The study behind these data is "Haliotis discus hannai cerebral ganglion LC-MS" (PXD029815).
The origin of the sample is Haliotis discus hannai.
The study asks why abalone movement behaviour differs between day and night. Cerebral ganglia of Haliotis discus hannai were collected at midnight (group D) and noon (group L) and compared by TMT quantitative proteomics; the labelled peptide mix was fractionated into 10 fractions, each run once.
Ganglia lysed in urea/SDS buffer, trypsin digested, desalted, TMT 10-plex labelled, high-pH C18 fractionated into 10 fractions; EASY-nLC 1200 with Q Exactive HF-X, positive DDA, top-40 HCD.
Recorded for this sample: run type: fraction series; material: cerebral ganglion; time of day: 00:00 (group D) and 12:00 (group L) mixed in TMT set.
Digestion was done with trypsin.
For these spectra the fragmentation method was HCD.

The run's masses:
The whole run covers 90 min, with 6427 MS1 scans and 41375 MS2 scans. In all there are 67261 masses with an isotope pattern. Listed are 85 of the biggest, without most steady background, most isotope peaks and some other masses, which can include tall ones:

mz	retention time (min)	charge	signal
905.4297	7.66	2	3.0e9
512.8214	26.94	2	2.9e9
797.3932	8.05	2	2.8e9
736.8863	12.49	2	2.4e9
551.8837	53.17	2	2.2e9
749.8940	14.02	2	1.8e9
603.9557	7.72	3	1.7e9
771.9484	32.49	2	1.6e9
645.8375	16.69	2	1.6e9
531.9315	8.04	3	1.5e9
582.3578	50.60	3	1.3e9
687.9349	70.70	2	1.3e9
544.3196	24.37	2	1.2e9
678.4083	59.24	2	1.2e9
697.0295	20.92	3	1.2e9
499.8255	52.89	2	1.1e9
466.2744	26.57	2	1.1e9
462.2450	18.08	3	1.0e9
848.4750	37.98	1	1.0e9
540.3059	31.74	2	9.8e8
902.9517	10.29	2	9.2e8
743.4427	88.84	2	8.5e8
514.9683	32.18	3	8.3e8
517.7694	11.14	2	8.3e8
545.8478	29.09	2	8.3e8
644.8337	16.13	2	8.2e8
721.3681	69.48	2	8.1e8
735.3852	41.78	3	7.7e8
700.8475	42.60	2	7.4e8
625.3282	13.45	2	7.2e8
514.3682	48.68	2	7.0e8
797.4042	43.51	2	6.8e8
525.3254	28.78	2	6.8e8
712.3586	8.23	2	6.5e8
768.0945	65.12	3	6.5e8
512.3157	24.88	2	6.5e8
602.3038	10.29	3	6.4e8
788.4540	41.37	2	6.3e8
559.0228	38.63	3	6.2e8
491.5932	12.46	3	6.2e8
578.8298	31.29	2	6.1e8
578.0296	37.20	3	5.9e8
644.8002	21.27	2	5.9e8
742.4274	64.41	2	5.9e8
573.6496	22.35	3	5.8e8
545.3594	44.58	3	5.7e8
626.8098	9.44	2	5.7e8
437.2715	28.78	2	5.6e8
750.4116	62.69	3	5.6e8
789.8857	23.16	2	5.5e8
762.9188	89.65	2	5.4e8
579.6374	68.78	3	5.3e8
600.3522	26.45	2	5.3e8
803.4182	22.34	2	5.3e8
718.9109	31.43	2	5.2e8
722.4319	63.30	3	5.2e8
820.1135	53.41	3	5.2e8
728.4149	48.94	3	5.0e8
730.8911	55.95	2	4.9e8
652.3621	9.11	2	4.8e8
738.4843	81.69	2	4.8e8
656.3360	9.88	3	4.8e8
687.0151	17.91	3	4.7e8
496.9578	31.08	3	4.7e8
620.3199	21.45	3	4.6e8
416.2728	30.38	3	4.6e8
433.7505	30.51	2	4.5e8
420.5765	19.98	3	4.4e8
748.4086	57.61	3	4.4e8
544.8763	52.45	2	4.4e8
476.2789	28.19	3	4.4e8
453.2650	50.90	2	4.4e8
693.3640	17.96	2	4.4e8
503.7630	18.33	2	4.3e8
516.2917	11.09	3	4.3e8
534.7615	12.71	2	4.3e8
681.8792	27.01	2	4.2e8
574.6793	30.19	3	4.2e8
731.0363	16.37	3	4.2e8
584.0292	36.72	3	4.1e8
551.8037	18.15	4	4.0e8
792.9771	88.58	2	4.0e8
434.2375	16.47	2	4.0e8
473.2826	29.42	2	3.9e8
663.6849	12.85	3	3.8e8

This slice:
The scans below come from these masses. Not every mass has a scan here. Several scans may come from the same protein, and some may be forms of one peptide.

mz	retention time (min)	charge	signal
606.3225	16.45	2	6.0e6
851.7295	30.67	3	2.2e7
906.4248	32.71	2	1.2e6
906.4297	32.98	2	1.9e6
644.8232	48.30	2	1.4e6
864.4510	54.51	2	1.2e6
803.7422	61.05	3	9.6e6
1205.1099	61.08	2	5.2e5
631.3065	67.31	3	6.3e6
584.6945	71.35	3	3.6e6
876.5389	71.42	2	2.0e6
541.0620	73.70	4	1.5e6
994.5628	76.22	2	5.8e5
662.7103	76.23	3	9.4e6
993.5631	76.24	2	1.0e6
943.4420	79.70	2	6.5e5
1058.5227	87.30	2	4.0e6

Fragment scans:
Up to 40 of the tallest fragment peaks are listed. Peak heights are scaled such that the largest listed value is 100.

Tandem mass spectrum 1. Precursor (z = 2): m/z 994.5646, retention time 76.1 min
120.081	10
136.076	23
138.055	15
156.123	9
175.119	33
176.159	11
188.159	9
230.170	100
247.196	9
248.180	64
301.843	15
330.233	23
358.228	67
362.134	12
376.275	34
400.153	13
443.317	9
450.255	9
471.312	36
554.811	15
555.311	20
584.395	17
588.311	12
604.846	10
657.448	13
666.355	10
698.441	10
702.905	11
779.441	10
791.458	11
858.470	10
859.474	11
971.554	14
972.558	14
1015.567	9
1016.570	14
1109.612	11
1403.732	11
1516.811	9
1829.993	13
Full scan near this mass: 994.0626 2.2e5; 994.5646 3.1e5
Peak assignments: 230.17 [whole tag] | 358.23 [b1] | 471.31 [b2] | 175.12 [y1] | 136.08 [imm. Y] | 330.23 [a1] | 555.31 [b7(2+) isotope] | 584.40 [b3] | 554.81 [b7(2+)] | 1016.57 [y8 isotope] | 972.56 [b6 isotope] | 971.55 [b6] | 859.47 [b5 isotope] | 698.44 [b4] | 779.44 [y6] | 858.47 [b5] | 666.36 [y5] | 443.32 [a2] | 1015.57 [y8]
Candidates:
1. (tmt)-QLLNC(cam)LHVITIYNR selected as M+2: 99%
From: Alpha-1,4 glucan phosphorylase (Pyg, A0A4P2VS78, Haliotis discus)

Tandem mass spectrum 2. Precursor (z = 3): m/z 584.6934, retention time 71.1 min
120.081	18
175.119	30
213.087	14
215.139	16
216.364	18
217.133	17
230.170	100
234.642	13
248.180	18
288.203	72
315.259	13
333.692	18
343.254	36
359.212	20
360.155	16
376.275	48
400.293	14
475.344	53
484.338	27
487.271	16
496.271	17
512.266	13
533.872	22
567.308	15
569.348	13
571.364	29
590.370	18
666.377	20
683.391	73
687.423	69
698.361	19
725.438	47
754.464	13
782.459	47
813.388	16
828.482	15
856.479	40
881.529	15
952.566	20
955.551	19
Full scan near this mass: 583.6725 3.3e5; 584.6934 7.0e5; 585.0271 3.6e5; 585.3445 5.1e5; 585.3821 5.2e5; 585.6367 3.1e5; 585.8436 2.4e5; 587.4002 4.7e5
Peak assignments: 230.17 [whole tag] | 683.39 [b4] | 687.42 [y4] | 475.34 [y2] | 376.28 [y1] | 782.46 [b5] | 343.25 [b1] | 952.57 [b7] | 590.37 [y3] | 881.53 [b6] | 754.46 [a5] | 315.26 [a1] | 569.35 [b3]
Candidates:
1. (tmt)-LPENVVAIPDVK(tmt): 99%
From: Glycerol-3-phosphate dehydrogenase [NAD(+)] (Gpdc2, A0A4Y1XUI4, Haliotis discus)

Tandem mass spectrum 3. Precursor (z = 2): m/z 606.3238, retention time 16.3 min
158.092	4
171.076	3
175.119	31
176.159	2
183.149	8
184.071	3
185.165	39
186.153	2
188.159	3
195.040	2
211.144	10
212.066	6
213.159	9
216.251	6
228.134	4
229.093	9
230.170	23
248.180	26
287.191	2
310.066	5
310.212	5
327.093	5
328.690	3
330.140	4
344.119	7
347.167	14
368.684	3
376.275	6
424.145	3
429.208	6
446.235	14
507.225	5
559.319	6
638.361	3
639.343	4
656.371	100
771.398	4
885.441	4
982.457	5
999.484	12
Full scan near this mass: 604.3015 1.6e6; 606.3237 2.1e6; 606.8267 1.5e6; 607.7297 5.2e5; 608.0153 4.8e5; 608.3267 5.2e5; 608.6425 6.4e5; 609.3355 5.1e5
Peak assignments: 656.37 [y6] | 185.17 [a2] | 175.12 [y1] | 347.17 [y3] | 446.24 [y4] | 999.48 [y9] | 211.14 [internal PI] | 229.09 [internal NN] | 213.16 [b2] | 183.15 [internal PI-CO] | 344.12 [internal NND] | 429.21 [y4-NH3] | 559.32 [y5] | 982.46 [y9-NH3] | 310.21 [internal PIV] | 158.09 [y1-NH3] | 639.34 [y6-NH3] | 885.44 [y8] | 228.13 [internal IN] | 771.40 [y7] | 330.14 [y3-NH3] | 638.36 [y6-H2O] | 328.69 [y6(2+)]
Candidates:
1. VINNDPIVGDR: 99%
From: Alpha-1,4 glucan phosphorylase (Pyg, A0A4P2VS78, Haliotis discus)

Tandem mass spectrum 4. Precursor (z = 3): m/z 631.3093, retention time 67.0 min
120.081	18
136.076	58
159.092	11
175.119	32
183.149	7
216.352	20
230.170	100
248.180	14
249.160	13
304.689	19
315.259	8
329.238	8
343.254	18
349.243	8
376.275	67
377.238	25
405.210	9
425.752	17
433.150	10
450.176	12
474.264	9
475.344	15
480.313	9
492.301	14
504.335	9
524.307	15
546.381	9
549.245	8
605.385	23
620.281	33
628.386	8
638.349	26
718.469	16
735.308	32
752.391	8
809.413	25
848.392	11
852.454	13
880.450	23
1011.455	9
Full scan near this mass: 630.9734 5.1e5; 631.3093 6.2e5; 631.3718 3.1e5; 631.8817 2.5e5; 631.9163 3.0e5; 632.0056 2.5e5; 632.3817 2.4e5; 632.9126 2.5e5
Peak assignments: 230.17 [whole tag] | 136.08 [imm. Y] | 620.28 [y5] | 175.12 [y1] | 735.31 [y6] | 638.35 [b3] | 377.24 [b1] | 809.41 [b5] | 880.45 [b6] | 120.08 [imm. F] | 524.31 [b2] | 852.45 [a6] | 450.18 [y3] | 848.39 [y7] | 433.15 [y3-NH3] | 1011.46 [y8] | 405.21 [internal GAYI] | 549.25 [y4] | 752.39 [b4] | 349.24 [a1]
Candidates:
1. (tmt)-FFNNGAYIDAVC(cam)DR selected as M+1: 99%
From: Alpha-1,4 glucan phosphorylase (Pyg, A0A4P2VS78, Haliotis discus)

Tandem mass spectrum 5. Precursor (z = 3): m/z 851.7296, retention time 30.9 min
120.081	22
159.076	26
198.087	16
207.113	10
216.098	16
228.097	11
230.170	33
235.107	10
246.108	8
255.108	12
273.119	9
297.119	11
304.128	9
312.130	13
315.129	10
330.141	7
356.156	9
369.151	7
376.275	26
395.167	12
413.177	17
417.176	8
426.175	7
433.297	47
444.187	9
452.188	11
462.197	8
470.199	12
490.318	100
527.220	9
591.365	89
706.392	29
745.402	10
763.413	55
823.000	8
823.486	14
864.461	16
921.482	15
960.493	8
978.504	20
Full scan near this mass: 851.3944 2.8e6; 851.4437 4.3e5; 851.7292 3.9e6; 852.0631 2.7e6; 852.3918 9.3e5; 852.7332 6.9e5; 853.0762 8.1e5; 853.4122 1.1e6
Peak assignments: none
Candidates: no peptide assigned

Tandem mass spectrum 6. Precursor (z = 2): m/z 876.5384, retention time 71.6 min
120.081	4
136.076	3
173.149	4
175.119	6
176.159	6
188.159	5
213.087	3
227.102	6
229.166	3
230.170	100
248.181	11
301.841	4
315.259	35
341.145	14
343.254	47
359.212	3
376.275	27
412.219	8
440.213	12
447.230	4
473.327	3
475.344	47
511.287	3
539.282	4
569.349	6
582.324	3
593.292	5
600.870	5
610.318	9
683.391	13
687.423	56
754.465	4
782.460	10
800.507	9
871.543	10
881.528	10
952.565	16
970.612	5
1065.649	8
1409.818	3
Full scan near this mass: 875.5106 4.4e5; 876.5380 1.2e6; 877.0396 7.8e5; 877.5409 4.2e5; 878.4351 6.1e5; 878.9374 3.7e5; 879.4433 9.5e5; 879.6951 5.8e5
The same neutral mass as scan 2, in a different charge state and at about the same time. Recurring here: that scan's b3, b4, b5, b6, b7, y1, y2 and y4.
Peak assignments: 230.17 [whole tag] | 687.42 [y4] | 475.34 [y2] | 343.25 [b1] | 315.26 [a1] | 376.28 [y1] | 952.57 [b7] | 341.15 [internal PEN] | 683.39 [b4] | 440.21 [internal PENV] | 881.53 [b6] | 782.46 [b5] | 871.54 [y6] | 800.51 [y5] | 610.32 [internal PENVVA] | 1065.65 [b8] | 227.10 [internal PE] | 569.35 [b3] | 970.61 [y7] | 754.47 [a5] | 539.28 [internal PENVV] | 1409.82 [y11] | 213.09 [internal PD]
Candidates:
1. (tmt)-LPENVVAIPDVK(tmt): 99%
From: Glycerol-3-phosphate dehydrogenase [NAD(+)] (Gpdc2, A0A4Y1XUI4, Haliotis discus)

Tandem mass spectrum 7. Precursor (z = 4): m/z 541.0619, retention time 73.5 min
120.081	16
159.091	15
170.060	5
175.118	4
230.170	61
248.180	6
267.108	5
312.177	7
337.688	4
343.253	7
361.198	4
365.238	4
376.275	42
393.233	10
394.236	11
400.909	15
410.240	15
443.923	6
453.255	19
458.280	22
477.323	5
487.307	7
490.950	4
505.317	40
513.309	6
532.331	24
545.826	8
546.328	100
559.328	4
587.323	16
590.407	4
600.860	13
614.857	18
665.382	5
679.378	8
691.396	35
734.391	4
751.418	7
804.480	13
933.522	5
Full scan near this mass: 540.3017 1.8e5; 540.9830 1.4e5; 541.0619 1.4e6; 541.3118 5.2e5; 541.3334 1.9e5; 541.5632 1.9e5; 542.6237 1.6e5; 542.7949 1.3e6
Peak assignments: 546.33 [b5(2+)] | 230.17 [whole tag] | 376.28 [y1] | 505.32 [y2] | 691.40 [y3] | 458.28 [b2] | 453.26 [b7(3+)] | 614.86 [b6(2+)] | 587.32 [b3] | 120.08 [imm. F] | 159.09 [imm. W] | 410.24 [b6(3+)] | 804.48 [y4] | 679.38 [b7(2+)] | 487.31 [y2-H2O] | 343.25 [b1] | 267.11 [internal HE] | 933.52 [y5] | 734.39 [b4] | 559.33 [a3] | 337.69 [y3-NH3(2+)] | 490.95 [b8(3+)]
Candidates:
1. (tmt)-LDEFK(tmt)HELWEK(tmt): 99%
From: Glycogen [starch] synthase (Gys, A0A4P2VNX2, Haliotis discus)

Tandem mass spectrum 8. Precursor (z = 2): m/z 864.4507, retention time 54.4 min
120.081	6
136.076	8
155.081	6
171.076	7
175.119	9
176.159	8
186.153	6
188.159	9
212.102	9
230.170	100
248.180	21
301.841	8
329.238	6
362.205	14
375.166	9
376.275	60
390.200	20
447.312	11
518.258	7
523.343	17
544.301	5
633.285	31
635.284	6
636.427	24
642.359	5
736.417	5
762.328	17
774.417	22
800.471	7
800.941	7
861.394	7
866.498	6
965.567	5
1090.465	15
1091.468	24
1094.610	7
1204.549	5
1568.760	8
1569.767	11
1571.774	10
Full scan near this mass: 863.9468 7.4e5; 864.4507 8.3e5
Peak assignments: 230.17 [whole tag] | 376.28 [y1] | 633.29 [b3] | 1091.47 [b7 isotope] | 636.43 [y3] | 390.20 [b1] | 523.34 [y2] | 762.33 [b4] | 1090.47 [b7] | 362.21 [a1] | 861.39 [b5] | 518.26 [b2] | 120.08 [imm. F]
Candidates:
1. (tmt)-C(cam)QDEVNDLFK(tmt) selected as M+2: 99%
From: Alpha-1,4 glucan phosphorylase (Pyg, A0A4P2VS78, Haliotis discus)

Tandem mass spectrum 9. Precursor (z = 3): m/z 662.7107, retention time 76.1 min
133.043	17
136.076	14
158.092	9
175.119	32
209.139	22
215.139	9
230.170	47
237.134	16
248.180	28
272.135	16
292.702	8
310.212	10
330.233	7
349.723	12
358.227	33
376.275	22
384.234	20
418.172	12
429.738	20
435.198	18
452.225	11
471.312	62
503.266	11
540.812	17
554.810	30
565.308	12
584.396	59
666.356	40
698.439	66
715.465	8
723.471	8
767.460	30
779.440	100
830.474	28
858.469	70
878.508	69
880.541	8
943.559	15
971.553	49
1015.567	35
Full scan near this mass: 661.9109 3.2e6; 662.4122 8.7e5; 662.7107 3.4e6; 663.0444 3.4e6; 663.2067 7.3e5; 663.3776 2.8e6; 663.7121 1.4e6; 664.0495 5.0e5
Peak assignments: 779.44 [y6] | 858.47 [b5] | 878.51 [y7] | 698.44 [b4] | 471.31 [b2] | 584.40 [b3] | 971.55 [b6] | 230.17 [whole tag] | 666.36 [y5] | 1015.57 [y8] | 358.23 [b1] | 175.12 [y1] | 554.81 [b7(2+)] | 830.47 [a5] | 209.14 [internal HV-CO] | 435.20 [y3-NH3] | 133.04 [imm. C(cam)] | 272.14 [y2-NH3] | 237.13 [internal HV] | 943.56 [a6] | 136.08 [imm. Y] | 565.31 [y4] | 452.23 [y3] | 215.14 [internal IT] | 158.09 [y1-NH3] | 330.23 [a1]
Candidates:
1. (tmt)-QLLNC(cam)LHVITLYNR: 50%
2. (tmt)-QLLNC(cam)LHVITIYNR: 50%
From: Alpha-1,4 glucan phosphorylase (Pyg, A0A4P2VS78, Haliotis discus)

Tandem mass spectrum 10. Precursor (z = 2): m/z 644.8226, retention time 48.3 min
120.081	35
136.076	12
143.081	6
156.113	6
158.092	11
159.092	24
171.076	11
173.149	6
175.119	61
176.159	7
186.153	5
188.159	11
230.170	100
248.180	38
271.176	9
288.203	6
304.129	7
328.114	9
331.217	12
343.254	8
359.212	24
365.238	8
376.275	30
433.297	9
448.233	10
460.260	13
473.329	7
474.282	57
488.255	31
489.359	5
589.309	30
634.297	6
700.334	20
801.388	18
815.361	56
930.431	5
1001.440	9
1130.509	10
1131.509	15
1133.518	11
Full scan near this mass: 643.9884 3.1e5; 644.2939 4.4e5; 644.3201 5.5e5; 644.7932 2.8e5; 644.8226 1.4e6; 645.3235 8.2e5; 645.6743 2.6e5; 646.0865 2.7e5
Peak assignments: 230.17 [whole tag] | 175.12 [y1] | 474.28 [y3] | 815.36 [b5] | 488.26 [b2] | 589.31 [y4] | 159.09 [imm. W] | 359.21 [b1] | 700.33 [b4] | 801.39 [y6] | 460.26 [a2] | 331.22 [a1] | 158.09 [y1-NH3] | 328.11 [internal PDD] | 271.18 [y2-NH3] | 1001.44 [b6] | 288.20 [y2] | 930.43 [y7]
Candidates:
1. (tmt)-EEPDDWLR: 99%
From: Alpha-1,4 glucan phosphorylase (Pyg, A0A4P2VS78, Haliotis discus)

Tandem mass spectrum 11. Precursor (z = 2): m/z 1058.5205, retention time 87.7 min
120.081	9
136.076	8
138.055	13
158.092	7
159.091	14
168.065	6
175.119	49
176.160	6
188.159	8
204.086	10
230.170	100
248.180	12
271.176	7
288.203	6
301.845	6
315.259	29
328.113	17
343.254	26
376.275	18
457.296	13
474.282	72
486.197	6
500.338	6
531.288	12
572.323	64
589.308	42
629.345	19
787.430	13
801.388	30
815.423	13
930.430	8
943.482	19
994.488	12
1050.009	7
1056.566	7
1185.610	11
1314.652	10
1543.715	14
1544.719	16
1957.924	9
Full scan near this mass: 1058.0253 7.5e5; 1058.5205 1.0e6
Peak assignments: 230.17 [whole tag] | 474.28 [y3] | 572.32 [b3] | 175.12 [y1] | 589.31 [y4] | 801.39 [y6] | 315.26 [a1] | 343.25 [b1] | 943.48 [b6] | 629.35 [b4] | 328.11 [internal PDD] | 1544.72 [y12 isotope] | 159.09 [imm. W] | 1543.72 [y12] | 787.43 [a5] | 815.42 [b5] | 457.30 [b2] | 1185.61 [b8] | 1314.65 [b9] | 930.43 [y7] | 271.18 [y2-NH3] | 158.09 [y1-NH3] | 1056.57 [b7] | 288.20 [y2]
Candidates:
1. (tmt)-INDGWQLEEPDDWLR selected as M+1: 99%
From: Alpha-1,4 glucan phosphorylase (Pyg, A0A4P2VS78, Haliotis discus)

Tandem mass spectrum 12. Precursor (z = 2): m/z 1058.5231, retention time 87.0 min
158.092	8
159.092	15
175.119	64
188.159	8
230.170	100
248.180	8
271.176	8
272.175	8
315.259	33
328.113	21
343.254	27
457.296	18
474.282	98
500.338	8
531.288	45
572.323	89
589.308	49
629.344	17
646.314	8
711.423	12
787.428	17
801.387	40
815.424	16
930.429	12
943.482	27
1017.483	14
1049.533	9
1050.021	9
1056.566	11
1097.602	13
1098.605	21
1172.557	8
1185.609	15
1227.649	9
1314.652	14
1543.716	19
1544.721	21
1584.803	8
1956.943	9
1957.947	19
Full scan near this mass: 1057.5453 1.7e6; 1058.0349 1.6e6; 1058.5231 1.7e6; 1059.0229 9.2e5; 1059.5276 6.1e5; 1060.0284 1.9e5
Peak assignments: 230.17 [whole tag] | 474.28 [y3] | 572.32 [b3] | 175.12 [y1] | 589.31 [y4] | 801.39 [y6] | 315.26 [a1] | 943.48 [b6] | 343.25 [b1] | 1544.72 [y12 isotope] | 328.11 [internal PDD] | 1543.72 [y12] | 457.30 [b2] | 787.43 [a5] | 629.34 [b4] | 815.42 [b5] | 159.09 [imm. W] | 1185.61 [b8] | 1314.65 [b9] | 930.43 [y7] | 1056.57 [b7] | 158.09 [y1-NH3] | 1172.56 [y9] | 271.18 [y2-NH3]
Candidates:
1. (tmt)-INDGWQLEEPDDWLR selected as M+1: 99%
From: Alpha-1,4 glucan phosphorylase (Pyg, A0A4P2VS78, Haliotis discus)

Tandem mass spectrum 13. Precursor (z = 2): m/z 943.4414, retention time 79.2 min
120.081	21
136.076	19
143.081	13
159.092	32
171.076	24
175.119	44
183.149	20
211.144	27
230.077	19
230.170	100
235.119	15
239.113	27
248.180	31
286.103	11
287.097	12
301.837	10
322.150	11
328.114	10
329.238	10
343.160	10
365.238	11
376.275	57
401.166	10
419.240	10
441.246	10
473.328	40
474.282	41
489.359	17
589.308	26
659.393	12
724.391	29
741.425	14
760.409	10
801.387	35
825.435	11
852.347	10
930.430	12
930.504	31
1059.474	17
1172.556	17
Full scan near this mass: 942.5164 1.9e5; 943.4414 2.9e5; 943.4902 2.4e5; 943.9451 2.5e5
Against scan 10, this peptide measures about 597.24 Da heavier. The peaks in common include scan 10's y1, y3, y4, y6 and y7.
Peak assignments: 175.12 [y1] | 474.28 [y3] | 801.39 [y6] | 159.09 [imm. W] | 589.31 [y4] | 1172.56 [y9] | 1059.47 [y8] | 930.43 [y7] | 287.10 [internal NDG] | 343.16 [b3] | 328.11 [internal PDD]
Candidates:
1. INDGWQLEEPDDWLR: 99%
From: Alpha-1,4 glucan phosphorylase (Pyg, A0A4P2VS78, Haliotis discus)

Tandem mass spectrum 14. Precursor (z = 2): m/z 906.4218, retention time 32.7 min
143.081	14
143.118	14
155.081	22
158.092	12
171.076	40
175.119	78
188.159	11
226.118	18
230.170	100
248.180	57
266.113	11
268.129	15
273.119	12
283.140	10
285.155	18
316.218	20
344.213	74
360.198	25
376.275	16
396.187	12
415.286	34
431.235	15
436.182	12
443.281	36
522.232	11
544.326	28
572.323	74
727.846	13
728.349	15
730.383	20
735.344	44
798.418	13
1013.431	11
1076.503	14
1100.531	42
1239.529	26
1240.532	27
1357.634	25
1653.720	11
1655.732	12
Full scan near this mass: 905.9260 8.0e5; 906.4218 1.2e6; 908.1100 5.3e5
Peak assignments: 230.17 [whole tag] | 175.12 [y1] | 344.21 [b1] | 572.32 [b3] | 735.34 [y6] | 443.28 [b2] | 415.29 [a2] | 544.33 [a3] | 1240.53 [y10 isotope] | 1239.53 [y10] | 316.22 [a1] | 1076.50 [b7] | 798.42 [b5] | 273.12 [y2-NH3] | 158.09 [y1-NH3] | 522.23 [y4] | 1013.43 [y8]
Candidates:
1. (tmt)-NVEPEYDNVTMDR selected as M+1: 90%
From: Glycogen [starch] synthase (Gys, A0A4P2VNX2, Haliotis discus)

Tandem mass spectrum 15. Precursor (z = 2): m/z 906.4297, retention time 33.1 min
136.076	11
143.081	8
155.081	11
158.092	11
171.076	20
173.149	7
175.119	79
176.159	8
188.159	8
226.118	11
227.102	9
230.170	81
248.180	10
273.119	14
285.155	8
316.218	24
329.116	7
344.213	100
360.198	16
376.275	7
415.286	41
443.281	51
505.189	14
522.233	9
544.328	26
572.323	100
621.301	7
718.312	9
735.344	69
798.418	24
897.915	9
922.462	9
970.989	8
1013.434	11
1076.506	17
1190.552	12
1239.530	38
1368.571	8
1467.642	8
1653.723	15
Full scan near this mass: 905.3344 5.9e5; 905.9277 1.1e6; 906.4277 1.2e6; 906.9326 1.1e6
Peak assignments: 344.21 [b1] | 572.32 [b3] | 230.17 [whole tag] | 175.12 [y1] | 735.34 [y6] | 443.28 [b2] | 415.29 [a2] | 1239.53 [y10] | 544.33 [a3] | 798.42 [b5] | 316.22 [a1] | 1076.51 [b7] | 273.12 [y2-NH3] | 505.19 [internal PEYD] | 1190.55 [b8] | 136.08 [imm. Y] | 158.09 [y1-NH3] | 1013.43 [y8] | 522.23 [y4] | 227.10 [internal EP] | 718.31 [y6-NH3] | 1467.64 [y12] | 1368.57 [y11] | 621.30 [y5]
Candidates:
1. (tmt)-NVEPEYDNVTMDR selected as M+1: 99%
From: Glycogen [starch] synthase (Gys, A0A4P2VNX2, Haliotis discus)

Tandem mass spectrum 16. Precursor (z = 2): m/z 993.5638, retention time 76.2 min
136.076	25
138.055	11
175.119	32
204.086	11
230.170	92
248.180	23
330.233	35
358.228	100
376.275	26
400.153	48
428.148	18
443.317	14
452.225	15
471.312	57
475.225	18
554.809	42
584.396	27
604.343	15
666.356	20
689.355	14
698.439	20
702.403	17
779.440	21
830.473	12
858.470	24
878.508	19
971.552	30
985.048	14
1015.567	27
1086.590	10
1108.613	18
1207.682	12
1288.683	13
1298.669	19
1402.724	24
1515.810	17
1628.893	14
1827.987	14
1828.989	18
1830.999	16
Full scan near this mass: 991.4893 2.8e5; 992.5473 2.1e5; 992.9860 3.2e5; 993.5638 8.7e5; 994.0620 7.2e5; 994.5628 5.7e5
Peak assignments: 358.23 [b1] | 230.17 [whole tag] | 471.31 [b2] | 554.81 [b7(2+)] | 330.23 [a1] | 175.12 [y1] | 971.55 [b6] | 1015.57 [y8] | 584.40 [b3] | 136.08 [imm. Y] | 858.47 [b5] | 1402.72 [y11] | 779.44 [y6] | 666.36 [y5] | 698.44 [b4] | 878.51 [y7] | 1108.61 [b7] | 1515.81 [y12] | 702.40 [b10-H2O(2+)] | 452.23 [y3] | 604.34 [b8(2+)] | 1628.89 [y13] | 985.05 [precursor-NH3(2+)] | 443.32 [a2] | 1288.68 [y10] | 1207.68 [b8] | 830.47 [a5]
Candidates:
1. (tmt)-QLLNC(cam)LHVITLYNR: 50%
2. (tmt)-QLLNC(cam)LHVITIYNR: 50%
From: Alpha-1,4 glucan phosphorylase (Pyg, A0A4P2VS78, Haliotis discus)

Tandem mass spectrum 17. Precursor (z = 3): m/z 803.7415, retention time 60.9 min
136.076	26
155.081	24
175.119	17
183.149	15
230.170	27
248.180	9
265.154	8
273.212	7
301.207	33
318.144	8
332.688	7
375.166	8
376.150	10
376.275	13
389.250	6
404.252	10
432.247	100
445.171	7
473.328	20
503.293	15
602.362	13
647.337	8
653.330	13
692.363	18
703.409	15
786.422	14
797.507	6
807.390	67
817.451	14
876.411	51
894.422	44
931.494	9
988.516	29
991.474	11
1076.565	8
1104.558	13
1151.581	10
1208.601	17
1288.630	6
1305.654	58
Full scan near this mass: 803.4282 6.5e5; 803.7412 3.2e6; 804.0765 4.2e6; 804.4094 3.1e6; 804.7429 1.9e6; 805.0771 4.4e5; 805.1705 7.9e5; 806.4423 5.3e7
Peak assignments: 432.25 [b2] | 807.39 [b5] | 1305.65 [y12] | 876.41 [b6-H2O] | 894.42 [b6] | 301.21 [b1] | 988.52 [y9] | 230.17 [whole tag] | 136.08 [imm. Y] | 155.08 [internal PG] | 692.36 [b4] | 1208.60 [y11] | 175.12 [y1] | 503.29 [y4] | 703.41 [y6] | 817.45 [y7] | 1104.56 [b8] | 602.36 [y5] | 653.33 [y12(2+)] | 991.47 [b7] | 404.25 [a2] | 376.15 [internal PYD] | 1151.58 [y10] | 931.49 [y8] | 375.17 [internal PGYG] | 318.14 [internal PGY] | 1076.57 [a8] | 273.21 [a1] | 389.25 [y3] | 1288.63 [y12-NH3]
Candidates:
1. (tmt)-AMPYDSPIPGYGNNTVNTLR: 99%
From: Alpha-1,4 glucan phosphorylase (Pyg, A0A4P2VS78, Haliotis discus)

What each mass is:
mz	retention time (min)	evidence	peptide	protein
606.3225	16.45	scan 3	VINNDPIVGDR	Pyg
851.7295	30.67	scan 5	unlabelled	-
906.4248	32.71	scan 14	(tmt)-NVEPEYDNVTMDR selected as M+1	Gys
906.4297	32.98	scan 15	(tmt)-NVEPEYDNVTMDR selected as M+1	Gys
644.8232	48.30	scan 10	(tmt)-EEPDDWLR	Pyg
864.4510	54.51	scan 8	(tmt)-C(cam)QDEVNDLFK(tmt) selected as M+2	Pyg
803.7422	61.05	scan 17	(tmt)-AMPYDSPIPGYGNNTVNTLR	Pyg
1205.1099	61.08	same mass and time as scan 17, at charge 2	(tmt)-AMPYDSPIPGYGNNTVNTLR	Pyg
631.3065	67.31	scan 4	(tmt)-FFNNGAYIDAVC(cam)DR selected as M+1	Pyg
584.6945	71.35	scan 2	(tmt)-LPENVVAIPDVK(tmt)	Gpdc2
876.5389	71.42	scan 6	(tmt)-LPENVVAIPDVK(tmt)	Gpdc2
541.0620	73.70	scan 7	(tmt)-LDEFK(tmt)HELWEK(tmt)	Gys
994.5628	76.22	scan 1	(tmt)-QLLNC(cam)LHVITIYNR selected as M+2	Pyg
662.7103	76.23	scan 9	(tmt)-QLLNC(cam)LHVITLYNR (I or L uncertain)	Pyg
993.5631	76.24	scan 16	(tmt)-QLLNC(cam)LHVITLYNR (I or L uncertain)	Pyg
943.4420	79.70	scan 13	INDGWQLEEPDDWLR	Pyg
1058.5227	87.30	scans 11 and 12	(tmt)-INDGWQLEEPDDWLR selected as M+1	Pyg

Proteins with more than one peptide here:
- Scans 1, 3, 4, 8, 9, 10, 11, 12, 13, 16 and 17: 8 peptides of Alpha-1,4 glucan phosphorylase (Pyg, A0A4P2VS78, Haliotis discus). These scans cover residues 172-186, 225-244, 258-271, 578-591, 631-641 and 785-794 of its 853 residues.
- Scans 7, 14 and 15: 2 peptides of Glycogen [starch] synthase (Gys, A0A4P2VNX2, Haliotis discus). These scans cover residues 15-27 and 135-145 of its 681 residues.